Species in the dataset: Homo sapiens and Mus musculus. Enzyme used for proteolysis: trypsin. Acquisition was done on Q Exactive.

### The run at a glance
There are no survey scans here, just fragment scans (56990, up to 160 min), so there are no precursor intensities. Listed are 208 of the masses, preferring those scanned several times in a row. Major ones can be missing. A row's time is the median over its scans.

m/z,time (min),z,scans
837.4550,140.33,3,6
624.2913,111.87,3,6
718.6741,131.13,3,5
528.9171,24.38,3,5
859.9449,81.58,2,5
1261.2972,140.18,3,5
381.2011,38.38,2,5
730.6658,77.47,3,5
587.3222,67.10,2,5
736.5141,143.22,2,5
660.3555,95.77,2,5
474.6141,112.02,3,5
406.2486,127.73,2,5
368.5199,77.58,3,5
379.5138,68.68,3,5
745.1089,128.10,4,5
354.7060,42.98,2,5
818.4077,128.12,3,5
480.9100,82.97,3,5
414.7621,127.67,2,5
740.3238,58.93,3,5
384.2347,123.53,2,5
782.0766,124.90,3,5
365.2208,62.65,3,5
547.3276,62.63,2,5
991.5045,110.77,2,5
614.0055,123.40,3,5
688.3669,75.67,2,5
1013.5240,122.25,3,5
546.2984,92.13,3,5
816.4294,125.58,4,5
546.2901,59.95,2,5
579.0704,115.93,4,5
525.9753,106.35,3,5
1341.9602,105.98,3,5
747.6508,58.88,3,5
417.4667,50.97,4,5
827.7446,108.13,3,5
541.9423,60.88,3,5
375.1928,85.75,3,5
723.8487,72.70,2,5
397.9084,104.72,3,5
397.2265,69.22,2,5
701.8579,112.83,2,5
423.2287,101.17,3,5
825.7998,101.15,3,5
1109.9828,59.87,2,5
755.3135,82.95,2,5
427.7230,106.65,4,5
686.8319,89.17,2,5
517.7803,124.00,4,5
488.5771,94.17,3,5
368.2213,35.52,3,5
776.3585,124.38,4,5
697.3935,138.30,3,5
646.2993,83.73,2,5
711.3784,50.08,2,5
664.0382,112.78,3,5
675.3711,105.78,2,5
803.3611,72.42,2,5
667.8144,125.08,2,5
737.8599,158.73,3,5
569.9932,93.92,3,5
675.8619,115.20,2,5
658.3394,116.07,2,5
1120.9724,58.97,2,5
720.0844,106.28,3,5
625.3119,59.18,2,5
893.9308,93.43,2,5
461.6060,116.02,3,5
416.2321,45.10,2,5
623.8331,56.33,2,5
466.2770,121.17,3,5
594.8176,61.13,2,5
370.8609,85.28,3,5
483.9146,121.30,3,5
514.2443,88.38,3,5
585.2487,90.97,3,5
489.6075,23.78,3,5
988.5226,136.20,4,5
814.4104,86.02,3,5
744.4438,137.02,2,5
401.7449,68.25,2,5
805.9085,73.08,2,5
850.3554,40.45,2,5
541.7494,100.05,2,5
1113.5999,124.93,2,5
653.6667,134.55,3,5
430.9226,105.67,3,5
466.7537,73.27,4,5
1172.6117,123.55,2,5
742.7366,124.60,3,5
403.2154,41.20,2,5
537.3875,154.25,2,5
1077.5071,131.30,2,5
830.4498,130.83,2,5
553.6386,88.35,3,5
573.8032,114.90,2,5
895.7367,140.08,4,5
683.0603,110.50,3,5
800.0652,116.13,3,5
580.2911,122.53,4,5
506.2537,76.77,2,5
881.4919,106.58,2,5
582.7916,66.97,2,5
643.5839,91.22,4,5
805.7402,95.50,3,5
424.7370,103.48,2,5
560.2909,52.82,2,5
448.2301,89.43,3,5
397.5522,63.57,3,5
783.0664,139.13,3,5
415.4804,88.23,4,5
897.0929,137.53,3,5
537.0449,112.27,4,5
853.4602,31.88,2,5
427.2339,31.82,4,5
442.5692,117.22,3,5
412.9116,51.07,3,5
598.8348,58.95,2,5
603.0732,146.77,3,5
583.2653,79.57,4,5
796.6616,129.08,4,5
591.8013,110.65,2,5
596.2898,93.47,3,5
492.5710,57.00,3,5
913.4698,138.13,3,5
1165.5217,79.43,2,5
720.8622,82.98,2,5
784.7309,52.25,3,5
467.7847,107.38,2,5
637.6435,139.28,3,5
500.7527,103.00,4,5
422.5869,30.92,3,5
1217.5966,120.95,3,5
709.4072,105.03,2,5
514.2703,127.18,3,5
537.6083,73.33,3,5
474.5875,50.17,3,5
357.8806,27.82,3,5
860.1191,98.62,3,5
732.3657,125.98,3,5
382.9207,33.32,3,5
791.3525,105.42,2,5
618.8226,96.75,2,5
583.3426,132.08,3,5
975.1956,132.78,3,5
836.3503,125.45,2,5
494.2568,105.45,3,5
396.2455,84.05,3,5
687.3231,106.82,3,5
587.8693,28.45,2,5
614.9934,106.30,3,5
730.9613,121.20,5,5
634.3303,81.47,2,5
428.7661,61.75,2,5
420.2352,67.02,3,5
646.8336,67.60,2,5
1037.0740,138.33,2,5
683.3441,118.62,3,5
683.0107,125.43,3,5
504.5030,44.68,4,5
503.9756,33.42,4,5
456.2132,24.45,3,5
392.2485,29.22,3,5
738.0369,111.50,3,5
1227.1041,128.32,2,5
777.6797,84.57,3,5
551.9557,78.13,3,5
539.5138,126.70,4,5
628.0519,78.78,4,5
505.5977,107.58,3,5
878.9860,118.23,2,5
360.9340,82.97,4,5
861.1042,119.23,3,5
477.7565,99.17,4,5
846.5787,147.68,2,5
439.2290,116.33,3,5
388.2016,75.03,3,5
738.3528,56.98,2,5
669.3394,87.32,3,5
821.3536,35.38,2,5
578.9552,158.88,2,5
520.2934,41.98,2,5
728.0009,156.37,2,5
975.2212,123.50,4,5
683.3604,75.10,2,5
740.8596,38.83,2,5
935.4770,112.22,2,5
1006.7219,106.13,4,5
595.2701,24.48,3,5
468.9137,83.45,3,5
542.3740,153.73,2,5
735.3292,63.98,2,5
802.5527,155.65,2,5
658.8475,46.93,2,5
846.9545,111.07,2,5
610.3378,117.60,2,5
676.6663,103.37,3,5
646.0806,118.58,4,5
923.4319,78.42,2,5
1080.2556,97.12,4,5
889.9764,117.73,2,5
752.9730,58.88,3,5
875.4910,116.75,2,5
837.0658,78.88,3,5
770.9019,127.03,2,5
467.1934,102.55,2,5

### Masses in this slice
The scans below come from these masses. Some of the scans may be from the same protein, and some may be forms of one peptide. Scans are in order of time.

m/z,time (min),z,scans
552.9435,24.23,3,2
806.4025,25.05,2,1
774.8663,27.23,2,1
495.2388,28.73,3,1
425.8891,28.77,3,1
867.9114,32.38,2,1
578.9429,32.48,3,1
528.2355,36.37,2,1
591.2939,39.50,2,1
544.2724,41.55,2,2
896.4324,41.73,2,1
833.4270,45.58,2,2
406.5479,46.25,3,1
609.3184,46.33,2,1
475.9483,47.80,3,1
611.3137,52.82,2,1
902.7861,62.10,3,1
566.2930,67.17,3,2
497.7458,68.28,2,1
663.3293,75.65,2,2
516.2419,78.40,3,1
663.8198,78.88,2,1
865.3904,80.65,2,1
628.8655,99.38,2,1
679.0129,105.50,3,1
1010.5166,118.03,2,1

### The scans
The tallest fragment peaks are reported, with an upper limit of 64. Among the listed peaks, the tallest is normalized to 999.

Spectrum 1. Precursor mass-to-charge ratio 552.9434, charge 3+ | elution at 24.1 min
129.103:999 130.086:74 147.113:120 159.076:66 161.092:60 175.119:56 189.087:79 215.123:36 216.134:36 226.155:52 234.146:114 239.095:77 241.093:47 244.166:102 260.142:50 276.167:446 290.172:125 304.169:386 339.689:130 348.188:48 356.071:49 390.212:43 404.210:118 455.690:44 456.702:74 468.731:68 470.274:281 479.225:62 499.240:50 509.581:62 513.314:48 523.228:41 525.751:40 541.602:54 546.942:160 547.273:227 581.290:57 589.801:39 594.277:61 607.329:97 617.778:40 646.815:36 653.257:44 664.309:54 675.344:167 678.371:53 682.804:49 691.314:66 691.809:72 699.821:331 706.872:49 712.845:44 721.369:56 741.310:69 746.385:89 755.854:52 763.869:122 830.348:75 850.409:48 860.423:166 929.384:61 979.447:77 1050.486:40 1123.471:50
Peptide: RVVDHAEENKMNSK
Match probability: 0.99
From: Rho GTPase-activating protein 29 (ARHGAP29, Q52LW3)
Peak labels:
m/z 129.103: y1-H2O
m/z 130.086: y1-NH3
m/z 147.113: y1
m/z 216.134: y2-H2O
m/z 234.146: y2
m/z 304.169: b5 2+
m/z 339.689: b6 2+
m/z 348.188: y3
m/z 404.210: b7 2+
m/z 468.731: b8 2+
m/z 470.274: b4
m/z 479.225: y4
m/z 525.751: b9 2+
m/z 546.942: precursor-H2O 3+
m/z 547.273: precursor-NH3 3+
m/z 581.290: b10-NH3 2+
m/z 589.801: b10 2+
m/z 594.277: y10 2+
m/z 607.329: b5
m/z 646.815: b11-NH3 2+
m/z 678.371: b6
m/z 721.369: y6
m/z 755.854: b13 2+
m/z 850.409: y7
m/z 979.447: y8
m/z 1050.486: b9

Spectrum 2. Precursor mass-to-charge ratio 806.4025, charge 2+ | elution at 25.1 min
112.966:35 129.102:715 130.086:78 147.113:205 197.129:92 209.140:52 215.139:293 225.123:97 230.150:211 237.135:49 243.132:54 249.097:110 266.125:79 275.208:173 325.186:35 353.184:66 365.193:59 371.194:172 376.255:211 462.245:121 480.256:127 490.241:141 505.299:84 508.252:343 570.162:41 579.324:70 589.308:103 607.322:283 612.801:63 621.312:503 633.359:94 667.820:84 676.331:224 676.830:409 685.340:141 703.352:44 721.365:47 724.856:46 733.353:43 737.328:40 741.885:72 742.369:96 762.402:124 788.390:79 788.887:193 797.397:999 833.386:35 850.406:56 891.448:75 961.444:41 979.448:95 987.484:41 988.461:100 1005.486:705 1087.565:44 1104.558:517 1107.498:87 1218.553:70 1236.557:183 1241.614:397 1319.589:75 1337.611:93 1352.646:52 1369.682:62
Peptide: EIQHVNEEQETKK
Match probability: 0.99
From: Rho GTPase-activating protein 29 (ARHGAP29, Q52LW3)
Peak labels:
m/z 129.102: y1-H2O
m/z 130.086: y1-NH3
m/z 147.113: y1
m/z 209.140: int(HV-CO)
m/z 215.139: a2
m/z 225.123: b2-H2O
m/z 230.150: int(TK)
m/z 237.135: int(HV)
m/z 243.132: b2
m/z 266.125: int(QH)
m/z 275.208: y2
m/z 353.184: b3-H2O
m/z 365.193: int(QHV)
m/z 371.194: b3
m/z 376.255: y3
m/z 480.256: a4
m/z 490.241: b4-H2O
m/z 505.299: y4
m/z 508.252: b4
m/z 579.324: a5
m/z 589.308: b5-H2O
m/z 607.322: b5
m/z 612.801: y10-NH3 2+
m/z 621.312: y10 2+
m/z 633.359: y5
m/z 676.331: y11-H2O 2+
m/z 676.830: y11-NH3 2+
m/z 685.340: y11 2+
m/z 703.352: b6-H2O
m/z 721.365: b6
m/z 733.353: b12 2+
m/z 741.885: y12 2+
m/z 762.402: y6
m/z 797.397: precursor-H2O 2+
m/z 833.386: b7-NH3
m/z 850.406: b7
m/z 891.448: y7
m/z 961.444: b8-H2O
m/z 979.448: b8
m/z 987.484: y8-H2O
m/z 988.461: y8-NH3
m/z 1005.486: y8
m/z 1104.558: y9
m/z 1107.498: b9
m/z 1218.553: b10-H2O
m/z 1236.557: b10
m/z 1241.614: y10
m/z 1319.589: b11-H2O
m/z 1337.611: b11
m/z 1352.646: y11-NH3
m/z 1369.682: y11

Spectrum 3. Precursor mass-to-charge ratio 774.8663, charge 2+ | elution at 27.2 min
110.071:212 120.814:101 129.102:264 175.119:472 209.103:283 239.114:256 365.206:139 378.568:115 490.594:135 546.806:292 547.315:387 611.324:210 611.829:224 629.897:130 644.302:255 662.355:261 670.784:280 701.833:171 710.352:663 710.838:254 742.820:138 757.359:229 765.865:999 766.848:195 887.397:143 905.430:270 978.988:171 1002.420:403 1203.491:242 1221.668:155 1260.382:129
Peptide: EKRDDQDDVSSVR
Match probability: 0.90
From: La-related protein 1B (LARP1B, Q659C4)
Peak labels:
m/z 175.119: y1
m/z 547.315: y5
m/z 644.302: b5
m/z 662.355: y6
m/z 701.833: y12-NH3 2+
m/z 710.352: y12 2+
m/z 765.865: precursor-H2O 2+
m/z 887.397: b7
m/z 905.430: y8
m/z 1002.420: b8

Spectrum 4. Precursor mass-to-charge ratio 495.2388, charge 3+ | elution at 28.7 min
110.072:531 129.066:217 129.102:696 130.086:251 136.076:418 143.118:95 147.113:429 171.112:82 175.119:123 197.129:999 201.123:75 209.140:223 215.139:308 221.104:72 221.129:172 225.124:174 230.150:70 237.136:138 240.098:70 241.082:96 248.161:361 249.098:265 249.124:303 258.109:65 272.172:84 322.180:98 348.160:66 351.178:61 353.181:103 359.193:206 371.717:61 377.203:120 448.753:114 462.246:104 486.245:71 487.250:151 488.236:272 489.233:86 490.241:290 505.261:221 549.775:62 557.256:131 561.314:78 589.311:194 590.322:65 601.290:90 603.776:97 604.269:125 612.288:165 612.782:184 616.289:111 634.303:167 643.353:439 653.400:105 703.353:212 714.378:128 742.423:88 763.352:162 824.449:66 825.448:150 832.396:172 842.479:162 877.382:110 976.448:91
Relative to scan 2, this peptide measures about 128.10 Da lighter. Recurring here: scan 2's y1. Shifted by that mass: scan 2's y3 to 248.161 (y2 here), y4 to 377.203 (y3 here), y5 to 505.261 (y4 here), y6 to 634.303 (y5 here), y7 to 763.352 (y6 here).
Peptide: EIQHVNEEQETK
Match probability: 0.98
From: Rho GTPase-activating protein 29 (ARHGAP29, Q52LW3)
Peak labels:
m/z 110.072: H immonium
m/z 129.102: y1-H2O
m/z 130.086: y1-NH3
m/z 147.113: y1
m/z 209.140: int(HV-CO)
m/z 215.139: a2
m/z 225.124: b2-H2O
m/z 230.150: y2-H2O
m/z 237.136: int(HV)
m/z 240.098: int(EQ-H2O)
m/z 248.161: y2
m/z 258.109: int(EQ)
m/z 351.178: int(HVN)
m/z 353.181: b3-H2O
m/z 359.193: y3-H2O
m/z 377.203: y3
m/z 487.250: y4-H2O
m/z 488.236: y4-NH3
m/z 489.233: precursor-H2O 3+
m/z 490.241: b4-H2O
m/z 505.261: y4
m/z 557.256: y9 2+
m/z 589.311: b5-H2O
m/z 612.288: y10-H2O 2+
m/z 612.782: y10-NH3 2+
m/z 616.289: y5-H2O
m/z 634.303: y5
m/z 703.353: b6-H2O
m/z 763.352: y6
m/z 832.396: b7-H2O
m/z 877.382: y7
m/z 976.448: y8

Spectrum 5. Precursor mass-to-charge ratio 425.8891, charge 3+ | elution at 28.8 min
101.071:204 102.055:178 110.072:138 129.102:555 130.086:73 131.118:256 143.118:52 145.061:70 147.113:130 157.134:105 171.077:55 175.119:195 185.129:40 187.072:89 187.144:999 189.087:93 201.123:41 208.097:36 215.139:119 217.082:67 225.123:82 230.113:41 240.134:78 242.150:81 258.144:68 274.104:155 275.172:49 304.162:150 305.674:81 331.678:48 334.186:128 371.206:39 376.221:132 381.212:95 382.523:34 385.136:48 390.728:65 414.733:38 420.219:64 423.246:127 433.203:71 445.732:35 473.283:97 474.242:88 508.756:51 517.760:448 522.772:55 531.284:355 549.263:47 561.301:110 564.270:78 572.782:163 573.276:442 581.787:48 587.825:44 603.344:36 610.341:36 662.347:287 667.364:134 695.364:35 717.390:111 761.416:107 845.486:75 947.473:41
Peptide: LQSGEVTKEER
Match probability: 0.99
From: Putative monooxygenase p33MONOX (KIAA1191, Q96A73)
Peak labels:
m/z 101.071: Q immonium
m/z 102.055: E immonium
m/z 175.119: y1
m/z 208.097: y3-H2O 2+
m/z 225.123: b2-NH3
m/z 242.150: b2
m/z 274.104: int(SGE)
m/z 304.162: y2
m/z 331.678: y5 2+
m/z 381.212: y6 2+
m/z 420.219: precursor-NH3 3+
m/z 433.203: y3
m/z 445.732: y7 2+
m/z 474.242: y8 2+
m/z 508.756: y9-H2O 2+
m/z 517.760: y9 2+
m/z 561.301: y4
m/z 572.782: y10-H2O 2+
m/z 573.276: y10-NH3 2+
m/z 581.787: y10 2+
m/z 662.347: y5
m/z 761.416: y6
m/z 947.473: y8
Probable second peptide in the scan: TLSEKNNITQK, 3+, precursor 425.90. Ions: y1 147.113, b2 215.139, y2 275.172, y3 376.221, y5 603.344, y6 717.390, y7 845.486

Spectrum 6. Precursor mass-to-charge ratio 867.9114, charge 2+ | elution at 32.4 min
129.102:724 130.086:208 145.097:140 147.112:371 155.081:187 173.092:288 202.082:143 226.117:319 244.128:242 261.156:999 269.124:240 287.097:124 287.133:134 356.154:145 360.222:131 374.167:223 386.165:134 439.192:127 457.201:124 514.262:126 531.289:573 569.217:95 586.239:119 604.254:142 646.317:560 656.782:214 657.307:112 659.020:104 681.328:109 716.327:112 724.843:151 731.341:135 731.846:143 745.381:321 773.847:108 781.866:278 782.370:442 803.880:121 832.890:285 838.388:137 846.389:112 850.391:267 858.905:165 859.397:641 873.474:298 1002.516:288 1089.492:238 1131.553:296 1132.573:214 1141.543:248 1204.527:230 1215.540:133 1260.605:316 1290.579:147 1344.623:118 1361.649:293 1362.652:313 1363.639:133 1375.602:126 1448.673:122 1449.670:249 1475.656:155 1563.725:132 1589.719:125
Peptide: ATNSTEEEKVDGNVNK
Match probability: 0.99
From: Rho GTPase-activating protein 29 (ARHGAP29, Q52LW3)
Peak labels:
m/z 129.102: y1-H2O
m/z 130.086: y1-NH3
m/z 145.097: a2
m/z 147.112: y1
m/z 155.081: b2-H2O
m/z 173.092: b2
m/z 202.082: int(NS)
m/z 244.128: y2-NH3
m/z 261.156: y2
m/z 269.124: b3-H2O
m/z 287.097: int(DGN)
m/z 287.133: b3
m/z 356.154: b4-H2O
m/z 360.222: y3
m/z 374.167: b4
m/z 386.165: int(VDGN)
m/z 457.201: b5-H2O
m/z 514.262: y5-NH3
m/z 531.289: y5
m/z 586.239: b6-H2O
m/z 604.254: b6
m/z 646.317: y6
m/z 681.328: y12 2+
m/z 716.327: y13-NH3 2+
m/z 724.843: y13 2+
m/z 745.381: y7
m/z 781.866: y14 2+
m/z 782.370: y14 2+ 13C
m/z 858.905: precursor-H2O 2+
m/z 859.397: precursor-NH3 2+
m/z 873.474: y8
m/z 1002.516: y9
m/z 1089.492: b10
m/z 1131.553: y10
m/z 1204.527: b11
m/z 1260.605: y11
m/z 1344.623: y12-NH3
m/z 1361.649: y12
m/z 1362.652: y12 13C
m/z 1375.602: b13
m/z 1448.673: y13

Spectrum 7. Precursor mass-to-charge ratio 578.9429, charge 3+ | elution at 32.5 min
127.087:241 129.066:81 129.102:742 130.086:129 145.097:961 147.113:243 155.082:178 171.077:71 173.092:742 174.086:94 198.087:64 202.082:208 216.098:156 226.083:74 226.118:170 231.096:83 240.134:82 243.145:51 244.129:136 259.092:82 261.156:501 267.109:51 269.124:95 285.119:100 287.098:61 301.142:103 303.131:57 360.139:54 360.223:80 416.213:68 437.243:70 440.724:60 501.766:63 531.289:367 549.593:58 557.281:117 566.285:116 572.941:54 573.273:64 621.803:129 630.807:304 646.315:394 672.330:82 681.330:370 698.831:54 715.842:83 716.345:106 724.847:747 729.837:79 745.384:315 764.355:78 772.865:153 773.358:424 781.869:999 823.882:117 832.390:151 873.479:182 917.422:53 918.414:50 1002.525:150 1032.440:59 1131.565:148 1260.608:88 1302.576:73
Same neutral mass as scan 6, in a different charge state and at about the same time. Shared peaks include scan 6's y7, y8, y9, y10, y11, y12 2+, y13 2+ and y14 2+.
Peptide: ATNSTEEEKVDGNVNK
Match probability: 0.99
From: Rho GTPase-activating protein 29 (ARHGAP29, Q52LW3)
Peak labels:
m/z 129.102: y1-H2O
m/z 130.086: y1-NH3
m/z 145.097: a2
m/z 147.113: y1
m/z 155.082: b2-H2O
m/z 173.092: b2
m/z 174.086: int(NS-CO)
m/z 198.087: int(TN-H2O)
m/z 202.082: int(NS)
m/z 216.098: int(TN)
m/z 231.096: int(TE)
m/z 243.145: y2-H2O
m/z 244.129: y2-NH3
m/z 259.092: int(EE)
m/z 261.156: y2
m/z 269.124: b3-H2O
m/z 285.119: int(TNS-H2O)
m/z 287.098: int(DGN)
m/z 303.131: int(TNS)
m/z 360.139: int(TEE)
m/z 360.223: y3
m/z 437.243: y8 2+
m/z 501.766: y9 2+
m/z 531.289: y5
m/z 557.281: y10-H2O 2+
m/z 566.285: y10 2+
m/z 572.941: precursor-H2O 3+
m/z 573.273: precursor-NH3 3+
m/z 621.803: y11-H2O 2+
m/z 630.807: y11 2+
m/z 646.315: y6
m/z 672.330: y12-H2O 2+
m/z 681.330: y12 2+
m/z 715.842: y13-H2O 2+
m/z 716.345: y13-H2O 2+ 13C
m/z 724.847: y13 2+
m/z 745.384: y7
m/z 772.865: y14-H2O 2+
m/z 773.358: y14-NH3 2+
m/z 781.869: y14 2+
m/z 823.882: y15-NH3 2+
m/z 832.390: y15 2+
m/z 873.479: y8
m/z 1002.525: y9
m/z 1131.565: y10
m/z 1260.608: y11

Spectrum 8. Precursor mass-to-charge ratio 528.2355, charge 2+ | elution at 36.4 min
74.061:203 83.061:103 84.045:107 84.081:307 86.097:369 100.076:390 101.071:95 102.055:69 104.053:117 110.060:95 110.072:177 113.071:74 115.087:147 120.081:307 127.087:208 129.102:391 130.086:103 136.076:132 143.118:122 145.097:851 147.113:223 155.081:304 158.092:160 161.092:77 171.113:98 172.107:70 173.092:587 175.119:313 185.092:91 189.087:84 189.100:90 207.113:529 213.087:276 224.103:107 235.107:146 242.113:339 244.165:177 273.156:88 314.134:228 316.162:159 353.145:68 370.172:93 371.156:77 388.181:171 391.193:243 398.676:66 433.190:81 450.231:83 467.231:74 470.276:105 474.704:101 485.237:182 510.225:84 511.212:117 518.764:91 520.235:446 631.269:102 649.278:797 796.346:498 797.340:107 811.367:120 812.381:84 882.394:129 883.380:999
Peptide: ATSFEESER
Match probability: 0.99
From: Rho GTPase-activating protein 29 (ARHGAP29, Q52LW3)
Peak labels:
m/z 74.061: T immonium
m/z 84.045: E-H2O immonium
m/z 102.055: E immonium
m/z 120.081: F immonium
m/z 145.097: a2
m/z 155.081: b2-H2O
m/z 158.092: y1-NH3
m/z 161.092: int(TS-CO)
m/z 173.092: b2
m/z 175.119: y1
m/z 189.087: int(TS)
m/z 207.113: int(SF-CO)
m/z 235.107: int(SF)
m/z 242.113: b3-H2O
m/z 391.193: y3
m/z 398.676: y6 2+
m/z 433.190: y7-H2O 2+
m/z 520.235: y4
m/z 631.269: y5-H2O
m/z 649.278: y5
m/z 796.346: y6
m/z 883.380: y7

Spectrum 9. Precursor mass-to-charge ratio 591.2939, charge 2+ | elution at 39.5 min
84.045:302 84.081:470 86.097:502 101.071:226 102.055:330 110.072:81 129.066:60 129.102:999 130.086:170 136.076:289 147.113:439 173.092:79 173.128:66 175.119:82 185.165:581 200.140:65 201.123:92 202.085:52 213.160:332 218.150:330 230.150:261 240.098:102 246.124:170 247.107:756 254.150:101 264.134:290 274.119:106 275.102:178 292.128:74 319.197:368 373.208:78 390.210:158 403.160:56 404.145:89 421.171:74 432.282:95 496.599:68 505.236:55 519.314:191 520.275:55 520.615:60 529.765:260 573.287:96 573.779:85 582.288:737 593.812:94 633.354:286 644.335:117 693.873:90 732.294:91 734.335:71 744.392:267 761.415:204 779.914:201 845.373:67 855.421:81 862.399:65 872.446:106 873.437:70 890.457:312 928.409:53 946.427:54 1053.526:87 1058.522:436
Peptide: QYEQNSLTAK
Match probability: 0.99
From: Rho GTPase-activating protein 29 (ARHGAP29, Q52LW3)
Peak labels:
m/z 84.045: E-H2O immonium
m/z 84.081: K-NH3 immonium
m/z 86.097: L/I immonium
m/z 101.071: a1
m/z 102.055: E immonium
m/z 129.102: y1-H2O
m/z 130.086: y1-NH3
m/z 136.076: Y immonium
m/z 147.113: y1
m/z 173.092: int(TA)
m/z 200.140: y2-H2O
m/z 201.123: y2-NH3
m/z 218.150: y2
m/z 264.134: a2
m/z 274.119: b2-H2O
m/z 275.102: b2-NH3
m/z 292.128: b2
m/z 319.197: y3
m/z 373.208: int(SLTA)
m/z 403.160: b3-H2O
m/z 404.145: b3-NH3
m/z 421.171: b3
m/z 432.282: y4
m/z 519.314: y5
m/z 582.288: precursor-H2O 2+
m/z 633.354: y6
m/z 732.294: b6-H2O
m/z 744.392: y7-NH3
m/z 761.415: y7
m/z 845.373: b7-H2O
m/z 872.446: y8-H2O
m/z 873.437: y8-NH3
m/z 890.457: y8
m/z 946.427: b8-H2O
m/z 1053.526: y9

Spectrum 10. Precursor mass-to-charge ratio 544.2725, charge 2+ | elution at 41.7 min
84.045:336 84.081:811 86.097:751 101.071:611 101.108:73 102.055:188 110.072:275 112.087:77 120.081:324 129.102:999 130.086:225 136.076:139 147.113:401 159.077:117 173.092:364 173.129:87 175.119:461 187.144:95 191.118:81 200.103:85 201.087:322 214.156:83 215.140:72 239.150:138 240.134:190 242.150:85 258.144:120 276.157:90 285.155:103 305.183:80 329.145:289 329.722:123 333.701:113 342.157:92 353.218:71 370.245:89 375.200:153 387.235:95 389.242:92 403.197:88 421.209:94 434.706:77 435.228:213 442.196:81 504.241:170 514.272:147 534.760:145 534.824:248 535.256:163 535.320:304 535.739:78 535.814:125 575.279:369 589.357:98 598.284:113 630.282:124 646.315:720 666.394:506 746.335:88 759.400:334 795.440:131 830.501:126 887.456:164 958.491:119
Peptide: AEQLAAEAER
Match probability: 0.99
From: Pre-mRNA-splicing factor SYF1 (XAB2, Q9HCS7)
Peak labels:
m/z 84.045: E-H2O immonium
m/z 86.097: L/I immonium
m/z 101.071: Q immonium
m/z 102.055: E immonium
m/z 112.087: R-NH3 immonium
m/z 173.092: a2
m/z 175.119: y1
m/z 201.087: b2
m/z 329.145: b3
m/z 375.200: y3
m/z 435.228: y8-H2O 2+
m/z 504.241: y4
m/z 575.279: y5
m/z 646.315: y6
m/z 759.400: y7
m/z 887.456: y8

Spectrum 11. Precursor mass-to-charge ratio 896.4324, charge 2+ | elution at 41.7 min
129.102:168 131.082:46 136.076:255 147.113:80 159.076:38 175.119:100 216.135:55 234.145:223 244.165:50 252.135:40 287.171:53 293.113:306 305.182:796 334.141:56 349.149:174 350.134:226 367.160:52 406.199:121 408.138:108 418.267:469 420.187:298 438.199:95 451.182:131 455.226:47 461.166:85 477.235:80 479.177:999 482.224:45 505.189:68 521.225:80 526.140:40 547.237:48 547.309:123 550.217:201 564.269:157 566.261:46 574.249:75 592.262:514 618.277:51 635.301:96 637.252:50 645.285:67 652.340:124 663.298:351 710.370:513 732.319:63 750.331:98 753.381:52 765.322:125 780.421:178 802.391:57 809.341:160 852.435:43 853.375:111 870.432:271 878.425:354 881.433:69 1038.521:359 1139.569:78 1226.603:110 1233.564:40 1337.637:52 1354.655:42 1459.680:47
Peptide: (-17.03)-QPASAQSTPSTTPHSSPK
Match probability: 0.99
From: Putative monooxygenase p33MONOX (KIAA1191, Q96A73)
Peak labels:
m/z 129.102: y1-H2O
m/z 147.113: y1
m/z 244.165: y2
m/z 252.135: a3
m/z 349.149: b4-H2O
m/z 350.134: b4-NH3
m/z 367.160: b4
m/z 420.187: b5-H2O
m/z 438.199: b5
m/z 566.261: b6
m/z 652.340: y6
m/z 753.381: y7
m/z 1038.521: y10
m/z 1139.569: y11
m/z 1226.603: y12
m/z 1337.637: y13-NH3
m/z 1354.655: y13

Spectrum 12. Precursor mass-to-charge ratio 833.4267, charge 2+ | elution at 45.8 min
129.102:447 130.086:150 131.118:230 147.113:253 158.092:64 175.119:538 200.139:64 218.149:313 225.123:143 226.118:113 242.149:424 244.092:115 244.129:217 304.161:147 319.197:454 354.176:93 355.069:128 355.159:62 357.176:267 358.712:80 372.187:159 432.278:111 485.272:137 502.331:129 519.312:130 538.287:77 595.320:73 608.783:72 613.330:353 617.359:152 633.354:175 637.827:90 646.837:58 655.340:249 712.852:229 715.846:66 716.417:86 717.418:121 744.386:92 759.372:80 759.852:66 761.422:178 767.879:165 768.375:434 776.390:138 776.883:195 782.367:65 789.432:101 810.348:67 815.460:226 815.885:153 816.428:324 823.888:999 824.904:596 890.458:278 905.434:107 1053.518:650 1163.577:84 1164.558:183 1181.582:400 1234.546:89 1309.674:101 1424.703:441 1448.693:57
Compared with scan 9, this peptide measures about 484.27 Da heavier. Recurring here: scan 9's y1, y2, y3, y4, y5, y6, y8 and y9. Shifted by that mass: that scan's b2 to 776.390 (b6 here), b3 to 905.434 (b7 here).
Peptide: IQDKQYEQNSLTAK
Match probability: 0.99
From: Rho GTPase-activating protein 29 (ARHGAP29, Q52LW3)
Peak labels:
m/z 129.102: y1-H2O
m/z 130.086: y1-NH3
m/z 147.113: y1
m/z 200.139: y2-H2O
m/z 218.149: y2
m/z 225.123: b2-NH3
m/z 242.149: b2
m/z 244.092: int(QD)
m/z 244.129: int(DK)
m/z 319.197: y3
m/z 357.176: b3
m/z 372.187: int(QDK)
m/z 432.278: y4
m/z 485.272: b4
m/z 519.312: y5
m/z 595.320: b5-H2O
m/z 608.783: b10-H2O 2+
m/z 613.330: b5
m/z 633.354: y6
m/z 655.340: y11 2+
m/z 712.852: y12 2+
m/z 715.846: b12-H2O 2+
m/z 744.386: y7-NH3
m/z 759.372: b6-NH3
m/z 767.879: y13-H2O 2+
m/z 768.375: y13-NH3 2+
m/z 776.390: b6
m/z 776.883: y13 2+
m/z 824.904: precursor-NH3 2+
m/z 890.458: y8
m/z 905.434: b7
m/z 1053.518: y9
m/z 1164.558: y10-NH3
m/z 1181.582: y10
m/z 1309.674: y11
m/z 1424.703: y12
m/z 1448.693: b12

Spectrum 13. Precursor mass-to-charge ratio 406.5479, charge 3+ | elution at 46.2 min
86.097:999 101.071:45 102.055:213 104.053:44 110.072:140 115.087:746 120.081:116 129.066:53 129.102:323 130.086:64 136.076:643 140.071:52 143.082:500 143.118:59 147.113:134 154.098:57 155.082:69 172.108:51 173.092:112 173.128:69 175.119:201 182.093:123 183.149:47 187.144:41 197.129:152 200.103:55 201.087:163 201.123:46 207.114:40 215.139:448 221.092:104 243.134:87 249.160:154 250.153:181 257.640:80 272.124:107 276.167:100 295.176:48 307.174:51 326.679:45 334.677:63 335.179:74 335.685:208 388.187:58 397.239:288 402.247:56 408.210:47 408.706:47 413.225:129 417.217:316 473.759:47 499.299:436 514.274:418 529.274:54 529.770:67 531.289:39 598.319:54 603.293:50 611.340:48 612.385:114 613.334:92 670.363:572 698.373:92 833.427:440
Peptide: AAEIYGVTHTR
Match probability: 0.99
From: Pre-mRNA-splicing factor SYF1 (XAB2, Q9HCS7)
Peak labels:
m/z 86.097: L/I immonium
m/z 102.055: E immonium
m/z 110.072: H immonium
m/z 115.087: a2
m/z 136.076: Y immonium
m/z 143.082: b2
m/z 173.092: int(AE-CO)
m/z 173.128: int(VT-CO)
m/z 175.119: y1
m/z 201.087: int(AE)
m/z 201.123: int(VT)
m/z 207.114: y3 2+
m/z 215.139: int(EI-CO)
m/z 221.092: int(YG)
m/z 243.134: int(EI)
m/z 257.640: y4 2+
m/z 272.124: b3
m/z 276.167: y2
m/z 307.174: y5 2+
m/z 326.679: y6-H2O 2+
m/z 335.685: y6 2+
m/z 408.210: y7-H2O 2+
m/z 408.706: y7-NH3 2+
m/z 413.225: y3
m/z 417.217: y7 2+
m/z 473.759: y8 2+
m/z 514.274: y4
m/z 529.274: y9-H2O 2+
m/z 529.770: y9-NH3 2+
m/z 670.363: y6
m/z 833.427: y7

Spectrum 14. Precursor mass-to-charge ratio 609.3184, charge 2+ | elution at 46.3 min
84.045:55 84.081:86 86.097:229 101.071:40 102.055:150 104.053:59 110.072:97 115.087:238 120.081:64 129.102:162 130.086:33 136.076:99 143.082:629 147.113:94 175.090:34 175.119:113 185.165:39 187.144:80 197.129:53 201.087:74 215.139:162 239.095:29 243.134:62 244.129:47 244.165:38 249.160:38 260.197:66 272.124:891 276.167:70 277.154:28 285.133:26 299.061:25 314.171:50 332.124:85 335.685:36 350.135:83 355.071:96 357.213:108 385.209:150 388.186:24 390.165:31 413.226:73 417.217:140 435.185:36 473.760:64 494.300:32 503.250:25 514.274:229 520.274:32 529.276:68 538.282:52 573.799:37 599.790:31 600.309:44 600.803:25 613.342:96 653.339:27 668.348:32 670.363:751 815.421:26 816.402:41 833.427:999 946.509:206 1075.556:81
The same neutral mass as scan 13, in a different charge state and at about the same time. Recurring here: scan 13's y2, y3, y4, y6, y6 2+, y7, y7 2+ and y8 2+.
Peptide: AAEIYGVTHTR
Match probability: 0.99
From: Pre-mRNA-splicing factor SYF1 (XAB2, Q9HCS7)
Peak labels:
m/z 84.045: E-H2O immonium
m/z 86.097: L/I immonium
m/z 102.055: E immonium
m/z 110.072: H immonium
m/z 115.087: a2
m/z 136.076: Y immonium
m/z 143.082: b2
m/z 175.119: y1
m/z 201.087: int(AE)
m/z 215.139: int(EI-CO)
m/z 243.134: int(EI)
m/z 244.129: a3
m/z 249.160: int(IY-CO)
m/z 272.124: b3
m/z 276.167: y2
m/z 277.154: int(IY)
m/z 314.171: int(AEI)
m/z 335.685: y6 2+
m/z 357.213: a4
m/z 385.209: b4
m/z 413.226: y3
m/z 417.217: y7 2+
m/z 473.760: y8 2+
m/z 514.274: y4
m/z 529.276: y9-H2O 2+
m/z 538.282: y9 2+
m/z 573.799: y10 2+
m/z 600.309: precursor-H2O 2+
m/z 600.803: precursor-NH3 2+
m/z 613.342: y5
m/z 653.339: y6-NH3
m/z 670.363: y6
m/z 815.421: y7-H2O
m/z 816.402: y7-NH3
m/z 833.427: y7
m/z 946.509: y8
m/z 1075.556: y9

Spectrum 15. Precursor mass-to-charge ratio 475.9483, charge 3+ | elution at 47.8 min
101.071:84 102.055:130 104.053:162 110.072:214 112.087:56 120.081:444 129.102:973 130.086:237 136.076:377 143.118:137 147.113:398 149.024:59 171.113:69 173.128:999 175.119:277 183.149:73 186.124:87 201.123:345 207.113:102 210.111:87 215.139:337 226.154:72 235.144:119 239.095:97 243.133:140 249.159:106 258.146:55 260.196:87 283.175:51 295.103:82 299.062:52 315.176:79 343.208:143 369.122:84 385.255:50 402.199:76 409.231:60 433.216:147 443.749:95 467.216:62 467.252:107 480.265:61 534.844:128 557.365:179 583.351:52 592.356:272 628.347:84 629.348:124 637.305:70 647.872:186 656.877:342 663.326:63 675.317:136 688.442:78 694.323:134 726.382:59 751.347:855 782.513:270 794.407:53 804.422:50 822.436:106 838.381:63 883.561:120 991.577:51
Peptide: IEDGKTPKPLSLK
Match probability: 0.99
From: Rho GTPase-activating protein 29 (ARHGAP29, Q52LW3)
Peak labels:
m/z 102.055: E immonium
m/z 129.102: y1-H2O
m/z 130.086: y1-NH3
m/z 147.113: y1
m/z 215.139: a2
m/z 243.133: b2
m/z 260.196: y2
m/z 402.199: int(DGKT)
m/z 534.844: y10 2+
m/z 557.365: y5
m/z 583.351: y11-H2O 2+
m/z 592.356: y11 2+
m/z 647.872: y12-H2O 2+
m/z 656.877: y12 2+
m/z 782.513: y7
m/z 883.561: y8

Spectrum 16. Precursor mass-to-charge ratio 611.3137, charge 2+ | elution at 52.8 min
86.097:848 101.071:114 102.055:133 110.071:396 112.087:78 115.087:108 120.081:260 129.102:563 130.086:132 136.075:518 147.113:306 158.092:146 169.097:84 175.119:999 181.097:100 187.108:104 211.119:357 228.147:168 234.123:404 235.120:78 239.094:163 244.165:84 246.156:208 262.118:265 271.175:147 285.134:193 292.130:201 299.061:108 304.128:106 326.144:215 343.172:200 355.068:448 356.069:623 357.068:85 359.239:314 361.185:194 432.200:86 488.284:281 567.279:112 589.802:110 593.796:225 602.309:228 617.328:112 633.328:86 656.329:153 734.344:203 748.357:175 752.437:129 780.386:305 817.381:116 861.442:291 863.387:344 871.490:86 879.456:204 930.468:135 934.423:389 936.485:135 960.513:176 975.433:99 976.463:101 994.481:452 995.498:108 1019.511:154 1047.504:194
Peptide: ARDVYEEAIR
Match probability: 0.99
From: Pre-mRNA-splicing factor SYF1 (XAB2, Q9HCS7)
Peak labels:
m/z 86.097: L/I immonium
m/z 102.055: E immonium
m/z 112.087: R-NH3 immonium
m/z 136.075: Y immonium
m/z 158.092: y1-NH3
m/z 175.119: y1
m/z 211.119: b2-NH3
m/z 228.147: b2
m/z 271.175: y2-NH3
m/z 326.144: b3-NH3
m/z 343.172: b3
m/z 359.239: y3
m/z 432.200: b7 2+
m/z 488.284: y4
m/z 567.279: y9-NH3 2+
m/z 602.309: precursor-H2O 2+
m/z 617.328: y5
m/z 734.344: b6
m/z 780.386: y6
m/z 861.442: y7-H2O
m/z 863.387: b7
m/z 879.456: y7
m/z 934.423: b8
m/z 976.463: y8-H2O
m/z 994.481: y8
m/z 1019.511: a9
m/z 1047.504: b9

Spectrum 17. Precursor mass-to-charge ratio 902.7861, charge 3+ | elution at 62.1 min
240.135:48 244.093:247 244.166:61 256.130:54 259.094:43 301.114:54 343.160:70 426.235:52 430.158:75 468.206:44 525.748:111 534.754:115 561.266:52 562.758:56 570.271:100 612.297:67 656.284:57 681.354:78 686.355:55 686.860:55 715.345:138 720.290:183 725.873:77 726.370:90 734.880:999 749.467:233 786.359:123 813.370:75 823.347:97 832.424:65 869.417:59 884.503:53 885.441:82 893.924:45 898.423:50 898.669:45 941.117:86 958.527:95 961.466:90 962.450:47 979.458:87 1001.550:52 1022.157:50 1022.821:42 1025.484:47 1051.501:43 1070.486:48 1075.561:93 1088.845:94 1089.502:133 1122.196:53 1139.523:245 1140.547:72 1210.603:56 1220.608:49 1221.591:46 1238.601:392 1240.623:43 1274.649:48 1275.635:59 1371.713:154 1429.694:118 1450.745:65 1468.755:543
Peptide: GNEEKPASPSAAVPPGTDHDPHGLVVK
Match probability: 0.90
From: Rho GTPase-activating protein 29 (ARHGAP29, Q52LW3)
Peak labels:
m/z 244.093: int(NE)
m/z 256.130: int(PAS)
m/z 259.094: int(EE)
m/z 301.114: b3
m/z 343.160: int(ASPS)
m/z 426.235: int(EKPA)
m/z 430.158: b4
m/z 468.206: int(PPGTD)
m/z 525.748: b11-H2O 2+
m/z 534.754: b11 2+
m/z 561.266: b12-H2O 2+
m/z 570.271: b12 2+
m/z 686.355: y13 2+
m/z 686.860: y13 2+ 13C
m/z 725.873: y14-H2O 2+
m/z 726.370: y14-NH3 2+
m/z 734.880: y14 2+
m/z 749.467: y7
m/z 813.370: b8
m/z 979.458: b20 2+
m/z 1001.550: y9
m/z 1139.523: b12
m/z 1210.603: a13
m/z 1220.608: b13-H2O
m/z 1221.591: b13-NH3
m/z 1238.601: b13
m/z 1274.649: y12
m/z 1371.713: y13
m/z 1450.745: y14-H2O
m/z 1468.755: y14

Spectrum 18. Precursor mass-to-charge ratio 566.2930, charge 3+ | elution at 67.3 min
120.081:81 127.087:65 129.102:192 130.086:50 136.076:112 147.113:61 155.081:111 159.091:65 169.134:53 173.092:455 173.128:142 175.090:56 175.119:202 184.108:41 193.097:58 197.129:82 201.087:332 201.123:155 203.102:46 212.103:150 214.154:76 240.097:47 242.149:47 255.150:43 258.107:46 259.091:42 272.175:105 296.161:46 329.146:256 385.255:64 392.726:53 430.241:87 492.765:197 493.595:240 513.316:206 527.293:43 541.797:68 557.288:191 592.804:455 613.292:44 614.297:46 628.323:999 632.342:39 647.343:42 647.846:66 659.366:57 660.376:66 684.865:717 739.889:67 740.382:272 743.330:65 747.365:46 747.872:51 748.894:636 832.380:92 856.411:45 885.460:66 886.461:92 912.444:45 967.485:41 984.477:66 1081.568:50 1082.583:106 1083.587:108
Compared with scan 10, the neutral mass is about 609.33 Da heavier. The peaks in common include scan 10's b2, b3 and y1.
Peptide: AEQLAAEAERDQPLR
Match probability: 0.99
From: Pre-mRNA-splicing factor SYF1 (XAB2, Q9HCS7)
Peak labels:
m/z 173.092: a2
m/z 175.119: y1
m/z 201.087: b2
m/z 214.154: int(QL-CO)
m/z 240.097: int(EQ-H2O)
m/z 242.149: int(QL)
m/z 258.107: int(EQ)
m/z 329.146: b3
m/z 385.255: y3
m/z 392.726: y6 2+
m/z 492.765: y8 2+
m/z 513.316: y4
m/z 557.288: y9 2+
m/z 592.804: y10 2+
m/z 628.323: y11 2+
m/z 684.865: y12 2+
m/z 739.889: y13-H2O 2+
m/z 740.382: y13-NH3 2+
m/z 748.894: y13 2+

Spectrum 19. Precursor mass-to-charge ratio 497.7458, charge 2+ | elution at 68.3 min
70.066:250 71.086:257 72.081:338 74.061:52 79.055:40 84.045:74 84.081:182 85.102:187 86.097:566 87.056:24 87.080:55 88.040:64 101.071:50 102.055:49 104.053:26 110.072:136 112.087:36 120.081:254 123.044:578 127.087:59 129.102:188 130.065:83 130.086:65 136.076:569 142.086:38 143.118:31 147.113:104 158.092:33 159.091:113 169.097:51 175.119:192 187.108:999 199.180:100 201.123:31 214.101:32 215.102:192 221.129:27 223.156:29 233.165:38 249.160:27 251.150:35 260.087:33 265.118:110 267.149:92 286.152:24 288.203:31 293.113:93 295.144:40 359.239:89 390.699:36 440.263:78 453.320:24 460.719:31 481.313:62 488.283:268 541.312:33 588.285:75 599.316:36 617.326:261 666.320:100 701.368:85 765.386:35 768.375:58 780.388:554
Against scan 16, the neutral mass is about 227.14 Da lighter. Recurring here: that scan's y1, y3, y4, y5 and y6.
Peptide: DVYEEAIR
Match probability: 0.99
From: Pre-mRNA-splicing factor SYF1 (XAB2, Q9HCS7)
Peak labels:
m/z 72.081: V immonium
m/z 84.045: E-H2O immonium
m/z 86.097: L/I immonium
m/z 88.040: a1
m/z 102.055: E immonium
m/z 112.087: R-NH3 immonium
m/z 136.076: Y immonium
m/z 158.092: y1-NH3
m/z 175.119: y1
m/z 187.108: a2
m/z 215.102: b2
m/z 265.118: int(YE-CO)
m/z 288.203: y2
m/z 293.113: int(YE)
m/z 359.239: y3
m/z 390.699: y6 2+
m/z 488.283: y4
m/z 599.316: y5-H2O
m/z 617.326: y5
m/z 780.388: y6

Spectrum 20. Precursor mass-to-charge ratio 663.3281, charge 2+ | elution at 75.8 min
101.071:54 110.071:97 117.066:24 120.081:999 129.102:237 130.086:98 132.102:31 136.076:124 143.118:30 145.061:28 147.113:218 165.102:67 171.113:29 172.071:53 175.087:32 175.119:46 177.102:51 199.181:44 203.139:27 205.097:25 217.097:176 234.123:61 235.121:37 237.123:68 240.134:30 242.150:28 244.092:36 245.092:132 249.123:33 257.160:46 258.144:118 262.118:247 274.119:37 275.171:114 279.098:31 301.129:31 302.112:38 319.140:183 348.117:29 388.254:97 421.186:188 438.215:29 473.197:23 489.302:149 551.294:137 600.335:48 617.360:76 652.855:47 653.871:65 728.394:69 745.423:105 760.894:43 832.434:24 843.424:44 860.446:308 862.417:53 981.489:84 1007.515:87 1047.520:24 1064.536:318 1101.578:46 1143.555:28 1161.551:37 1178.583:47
Peptide: FNGFDQQTLQK
Match probability: 0.99
From: Rho GTPase-activating protein 29 (ARHGAP29, Q52LW3)
Peak labels:
m/z 101.071: Q immonium
m/z 120.081: F immonium
m/z 129.102: y1-H2O
m/z 130.086: y1-NH3
m/z 147.113: y1
m/z 172.071: int(NG)
m/z 177.102: int(GF-CO)
m/z 205.097: int(GF)
m/z 234.123: a2
m/z 242.150: int(LQ)
m/z 244.092: int(DQ)
m/z 245.092: b2-NH3
m/z 257.160: y2-H2O
m/z 258.144: y2-NH3
m/z 262.118: b2
m/z 275.171: y2
m/z 301.129: b3-H2O
m/z 302.112: b3-NH3
m/z 319.140: b3
m/z 388.254: y3
m/z 473.197: int(DQQT)
m/z 489.302: y4
m/z 600.335: y5-NH3
m/z 617.360: y5
m/z 728.394: y6-NH3
m/z 745.423: y6
m/z 843.424: y7-NH3
m/z 860.446: y7
m/z 1007.515: y8
m/z 1064.536: y9
m/z 1178.583: y10

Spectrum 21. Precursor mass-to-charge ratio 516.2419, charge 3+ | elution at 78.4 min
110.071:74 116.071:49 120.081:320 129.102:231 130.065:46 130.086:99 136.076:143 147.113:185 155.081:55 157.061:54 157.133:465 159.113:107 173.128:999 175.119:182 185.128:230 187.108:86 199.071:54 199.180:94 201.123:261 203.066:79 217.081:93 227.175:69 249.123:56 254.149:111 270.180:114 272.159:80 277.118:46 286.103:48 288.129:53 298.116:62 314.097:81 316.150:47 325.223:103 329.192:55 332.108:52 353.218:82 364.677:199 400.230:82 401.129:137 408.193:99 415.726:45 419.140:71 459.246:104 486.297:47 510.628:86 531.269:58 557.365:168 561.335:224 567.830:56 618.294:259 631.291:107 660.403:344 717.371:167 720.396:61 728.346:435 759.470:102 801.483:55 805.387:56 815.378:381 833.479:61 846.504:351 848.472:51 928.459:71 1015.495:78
Peptide: SLDSESISPGDFHR
Match probability: 0.99
From: Rho GTPase-activating protein 29 (ARHGAP29, Q52LW3)
Peak labels:
m/z 110.071: H immonium
m/z 120.081: F immonium
m/z 173.128: a2
m/z 175.119: y1
m/z 201.123: b2
m/z 314.097: int(DSE-H2O)
m/z 316.150: b3
m/z 332.108: int(DSE)
m/z 364.677: y6 2+
m/z 408.193: y7 2+
m/z 419.140: int(DSES)
m/z 459.246: y3
m/z 631.291: y5
m/z 728.346: y6
m/z 815.378: y7
m/z 928.459: y8
m/z 1015.495: y9

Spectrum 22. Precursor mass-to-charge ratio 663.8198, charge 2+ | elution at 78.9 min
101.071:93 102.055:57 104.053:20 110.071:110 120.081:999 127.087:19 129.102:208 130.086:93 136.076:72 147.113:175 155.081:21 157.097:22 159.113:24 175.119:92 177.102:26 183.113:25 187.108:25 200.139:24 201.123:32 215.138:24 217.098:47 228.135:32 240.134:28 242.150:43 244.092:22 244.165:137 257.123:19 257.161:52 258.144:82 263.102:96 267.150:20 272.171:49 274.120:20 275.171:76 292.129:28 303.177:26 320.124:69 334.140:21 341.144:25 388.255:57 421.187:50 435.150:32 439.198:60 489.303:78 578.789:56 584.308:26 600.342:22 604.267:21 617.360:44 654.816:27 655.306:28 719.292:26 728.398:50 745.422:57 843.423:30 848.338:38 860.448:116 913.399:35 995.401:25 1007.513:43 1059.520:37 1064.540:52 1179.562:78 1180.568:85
Relative to scan 20, the neutral mass is about 0.98 Da heavier. Recurring here: that scan's y2, y3, y4, y5, y6, y7, y8 and y9. Moved by the same mass: scan 20's b2 to 263.102, b3 to 320.124, y10 to 1179.562.
Peptide: FN(+0.98)GFDQQTLQK
Match probability: 0.99
From: Rho GTPase-activating protein 29 (ARHGAP29, Q52LW3)
Peak labels:
m/z 101.071: Q immonium
m/z 120.081: F immonium
m/z 129.102: y1-H2O
m/z 130.086: y1-NH3
m/z 147.113: y1
m/z 215.138: int(TL)
m/z 242.150: int(LQ)
m/z 244.092: int(DQ)
m/z 257.123: int(QQ)
m/z 257.161: y2-H2O
m/z 258.144: y2-NH3
m/z 263.102: b2
m/z 275.171: y2
m/z 292.129: a3
m/z 320.124: b3
m/z 388.255: y3
m/z 435.150: int(N(+0.98)GFD)
m/z 489.303: y4
m/z 617.360: y5
m/z 654.816: precursor-H2O 2+
m/z 655.306: precursor-NH3 2+
m/z 728.398: y6-NH3
m/z 745.422: y6
m/z 843.423: y7-NH3
m/z 860.448: y7
m/z 1007.513: y8
m/z 1064.540: y9
m/z 1179.562: y10
m/z 1180.568: y10 13C

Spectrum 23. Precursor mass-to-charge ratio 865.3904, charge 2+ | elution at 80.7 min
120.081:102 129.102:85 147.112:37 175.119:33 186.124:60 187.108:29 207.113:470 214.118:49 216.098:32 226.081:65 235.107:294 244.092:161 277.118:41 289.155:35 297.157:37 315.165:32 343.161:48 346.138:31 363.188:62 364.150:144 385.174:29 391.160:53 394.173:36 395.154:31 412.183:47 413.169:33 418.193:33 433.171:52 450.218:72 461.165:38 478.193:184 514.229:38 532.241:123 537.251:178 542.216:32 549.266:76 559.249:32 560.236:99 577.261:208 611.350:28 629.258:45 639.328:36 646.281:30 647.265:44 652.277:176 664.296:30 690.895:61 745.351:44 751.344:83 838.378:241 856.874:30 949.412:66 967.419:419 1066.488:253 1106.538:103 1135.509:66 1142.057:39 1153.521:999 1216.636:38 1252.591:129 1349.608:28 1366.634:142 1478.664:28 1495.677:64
Peptide: SFENVSVESVDSSSEK
Match probability: 0.99
From: Rho GTPase-activating protein 29 (ARHGAP29, Q52LW3)
Peak labels:
m/z 120.081: F immonium
m/z 129.102: y1-H2O
m/z 147.112: y1
m/z 186.124: int(NV-CO)
m/z 187.108: int(VS)
m/z 207.113: a2
m/z 214.118: int(NV)
m/z 216.098: int(EN-CO)
m/z 226.081: int(EN-H2O)
m/z 235.107: b2
m/z 244.092: int(EN)
m/z 277.118: int(FE)
m/z 343.161: int(ENV)
m/z 346.138: b3-H2O
m/z 363.188: y3
m/z 364.150: b3
m/z 391.160: int(FEN)
m/z 450.218: y4
m/z 461.165: b4-NH3
m/z 478.193: b4
m/z 537.251: y5
m/z 549.266: a5
m/z 559.249: b5-H2O
m/z 560.236: b5-NH3
m/z 577.261: b5
m/z 646.281: b6-H2O
m/z 647.265: b6-NH3
m/z 652.277: y6
m/z 664.296: b6
m/z 745.351: b7-H2O
m/z 751.344: y7
m/z 838.378: y8
m/z 856.874: precursor-NH3 2+
m/z 949.412: y9-H2O
m/z 967.419: y9
m/z 1066.488: y10
m/z 1135.509: y11-H2O
m/z 1153.521: y11
m/z 1252.591: y12
m/z 1366.634: y13
m/z 1495.677: y14

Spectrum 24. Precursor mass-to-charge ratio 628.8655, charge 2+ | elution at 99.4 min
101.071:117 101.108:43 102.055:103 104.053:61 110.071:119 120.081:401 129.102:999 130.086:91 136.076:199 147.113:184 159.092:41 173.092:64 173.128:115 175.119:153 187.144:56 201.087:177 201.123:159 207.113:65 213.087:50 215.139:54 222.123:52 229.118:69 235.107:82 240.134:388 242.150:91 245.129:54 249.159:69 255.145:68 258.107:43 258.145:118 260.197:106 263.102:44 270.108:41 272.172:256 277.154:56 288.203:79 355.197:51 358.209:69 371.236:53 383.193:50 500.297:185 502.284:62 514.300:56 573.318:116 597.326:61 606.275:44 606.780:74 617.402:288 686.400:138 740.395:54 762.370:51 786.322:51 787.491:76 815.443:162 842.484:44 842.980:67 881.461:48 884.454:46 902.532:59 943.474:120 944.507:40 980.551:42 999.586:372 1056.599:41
Peptide: KEPDGIPFILK
Match probability: 0.99
From: Rho GTPase-activating protein 29 (ARHGAP29, Q52LW3)
Peak labels:
m/z 101.108: a1
m/z 102.055: E immonium
m/z 120.081: F immonium
m/z 129.102: y1-H2O
m/z 130.086: y1-NH3
m/z 147.113: y1
m/z 240.134: b2-H2O
m/z 258.145: b2
m/z 260.197: y2
m/z 270.108: int(PDG)
m/z 355.197: b3
m/z 383.193: int(PDGI)
m/z 500.297: y9 2+
m/z 617.402: y5
m/z 884.454: b8
m/z 902.532: y8
m/z 999.586: y9
Probable second peptide in the scan: AEIQELAMVPR, 2+, precursor 628.84. Ions: y1 175.119, b2 201.087, y2 272.172, y4 502.284, y5 573.318, y6 686.400, y7 815.443

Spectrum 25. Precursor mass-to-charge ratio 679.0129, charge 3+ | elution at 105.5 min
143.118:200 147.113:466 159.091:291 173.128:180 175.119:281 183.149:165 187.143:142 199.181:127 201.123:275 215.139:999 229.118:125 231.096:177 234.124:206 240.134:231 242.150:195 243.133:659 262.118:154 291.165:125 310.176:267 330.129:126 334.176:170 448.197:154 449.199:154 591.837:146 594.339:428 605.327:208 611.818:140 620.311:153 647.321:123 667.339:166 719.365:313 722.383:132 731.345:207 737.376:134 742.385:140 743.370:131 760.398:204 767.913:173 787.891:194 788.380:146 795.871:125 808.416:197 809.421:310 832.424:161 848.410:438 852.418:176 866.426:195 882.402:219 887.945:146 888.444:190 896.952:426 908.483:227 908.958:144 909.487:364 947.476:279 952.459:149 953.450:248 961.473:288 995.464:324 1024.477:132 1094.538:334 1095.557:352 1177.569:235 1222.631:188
Peptide: LEEEALQKVEEANELYK
Match probability: 0.99
From: Rho GTPase-activating protein 29 (ARHGAP29, Q52LW3)
Peak labels:
m/z 147.113: y1
m/z 201.123: int(VE-CO)
m/z 215.139: a2
m/z 229.118: int(VE)
m/z 242.150: int(LQ)
m/z 243.133: b2
m/z 310.176: y2
m/z 330.129: int(EEA)
m/z 611.818: y10 2+
m/z 719.365: y6-H2O
m/z 737.376: y6
m/z 767.913: y13 2+
m/z 832.424: y14 2+
m/z 848.410: y7-H2O
m/z 866.426: y7
m/z 887.945: y15-H2O 2+
m/z 888.444: y15-NH3 2+
m/z 896.952: y15 2+
m/z 952.459: y16-H2O 2+
m/z 961.473: y16 2+
m/z 995.464: y8
m/z 1094.538: y9
m/z 1222.631: y10
Probable second peptide in the scan: QKGADFLVTEVENGGSLGSK, 3+, precursor 679.35. Ions: y3 291.165, y7 605.327, b7 760.398, y10 947.476, y12 1177.569

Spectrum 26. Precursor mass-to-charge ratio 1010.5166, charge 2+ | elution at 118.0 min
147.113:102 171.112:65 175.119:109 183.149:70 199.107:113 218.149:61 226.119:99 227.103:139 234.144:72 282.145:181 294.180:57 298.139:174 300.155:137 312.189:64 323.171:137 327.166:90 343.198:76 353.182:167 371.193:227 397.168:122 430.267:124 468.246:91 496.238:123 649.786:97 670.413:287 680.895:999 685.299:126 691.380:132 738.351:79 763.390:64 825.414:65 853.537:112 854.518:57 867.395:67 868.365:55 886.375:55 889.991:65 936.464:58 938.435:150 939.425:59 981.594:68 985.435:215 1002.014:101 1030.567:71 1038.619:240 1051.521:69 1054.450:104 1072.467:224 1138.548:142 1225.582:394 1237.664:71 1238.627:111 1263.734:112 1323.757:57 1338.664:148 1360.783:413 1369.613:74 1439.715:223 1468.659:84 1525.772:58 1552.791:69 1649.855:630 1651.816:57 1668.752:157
Peptide: PTTAPITISSLAEYSNQAR
Match probability: 0.99
From: Rho GTPase-activating protein 29 (ARHGAP29, Q52LW3)
Peak labels:
m/z 171.112: a2
m/z 175.119: y1
m/z 199.107: b2
m/z 282.145: b3-H2O
m/z 294.180: int(PIT-H2O)
m/z 300.155: b3
m/z 312.189: int(PIT)
m/z 343.198: a4
m/z 353.182: b4-H2O
m/z 371.193: b4
m/z 468.246: b5
m/z 738.351: y6
m/z 867.395: y7
m/z 938.435: y8
m/z 1002.014: precursor-NH3 2+
m/z 1051.521: y9
m/z 1138.548: y10
m/z 1225.582: y11
m/z 1338.664: y12
m/z 1439.715: y13
m/z 1552.791: y14
m/z 1649.855: y15

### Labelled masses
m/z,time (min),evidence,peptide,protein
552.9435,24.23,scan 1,RVVDHAEENKMNSK,ARHGAP29
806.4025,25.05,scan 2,EIQHVNEEQETKK,ARHGAP29
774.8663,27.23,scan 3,EKRDDQDDVSSVR,LARP1B
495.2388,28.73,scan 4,EIQHVNEEQETK,ARHGAP29
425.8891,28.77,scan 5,LQSGEVTKEER,KIAA1191
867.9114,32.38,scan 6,ATNSTEEEKVDGNVNK,ARHGAP29
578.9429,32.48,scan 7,ATNSTEEEKVDGNVNK,ARHGAP29
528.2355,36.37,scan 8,ATSFEESER,ARHGAP29
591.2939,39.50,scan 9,QYEQNSLTAK,ARHGAP29
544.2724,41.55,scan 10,AEQLAAEAER,XAB2
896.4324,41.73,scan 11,(-17.03)-QPASAQSTPSTTPHSSPK,KIAA1191
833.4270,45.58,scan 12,IQDKQYEQNSLTAK,ARHGAP29
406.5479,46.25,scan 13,AAEIYGVTHTR,XAB2
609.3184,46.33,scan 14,AAEIYGVTHTR,XAB2
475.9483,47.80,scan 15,IEDGKTPKPLSLK,ARHGAP29
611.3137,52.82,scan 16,ARDVYEEAIR,XAB2
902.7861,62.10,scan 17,GNEEKPASPSAAVPPGTDHDPHGLVVK,ARHGAP29
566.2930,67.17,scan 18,AEQLAAEAERDQPLR,XAB2
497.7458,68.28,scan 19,DVYEEAIR,XAB2
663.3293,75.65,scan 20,FNGFDQQTLQK,ARHGAP29
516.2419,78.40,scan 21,SLDSESISPGDFHR,ARHGAP29
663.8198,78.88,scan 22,FN(+0.98)GFDQQTLQK,ARHGAP29
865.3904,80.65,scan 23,SFENVSVESVDSSSEK,ARHGAP29
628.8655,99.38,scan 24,KEPDGIPFILK,ARHGAP29
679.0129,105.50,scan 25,LEEEALQKVEEANELYK,ARHGAP29
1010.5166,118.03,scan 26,PTTAPITISSLAEYSNQAR,ARHGAP29

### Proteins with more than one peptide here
- Scans 1, 2, 4, 6, 7, 8, 9, 12, 15, 17, 20, 21, 22, 23, 24, 25 and 26: 15 peptides of Rho GTPase-activating protein 29 (ARHGAP29, Q52LW3). These scans cover residues 171-186, 374-390, 469-484, 552-565, 679-689, 769-781, 827-840, 855-873, 947-955, 986-998, 1069-1093 and 1178-1204 of its 1261 residues.
- Scans 5 and 11: 2 peptides of Putative monooxygenase p33MONOX (KIAA1191, Q96A73). These scans cover residues 157-185 of its 305 residues.
- Scans 10, 13, 14, 16, 18 and 19: 5 peptides of Pre-mRNA-splicing factor SYF1 (XAB2, Q9HCS7). These scans cover residues 275-284, 639-649 and 776-790 of its 855 residues.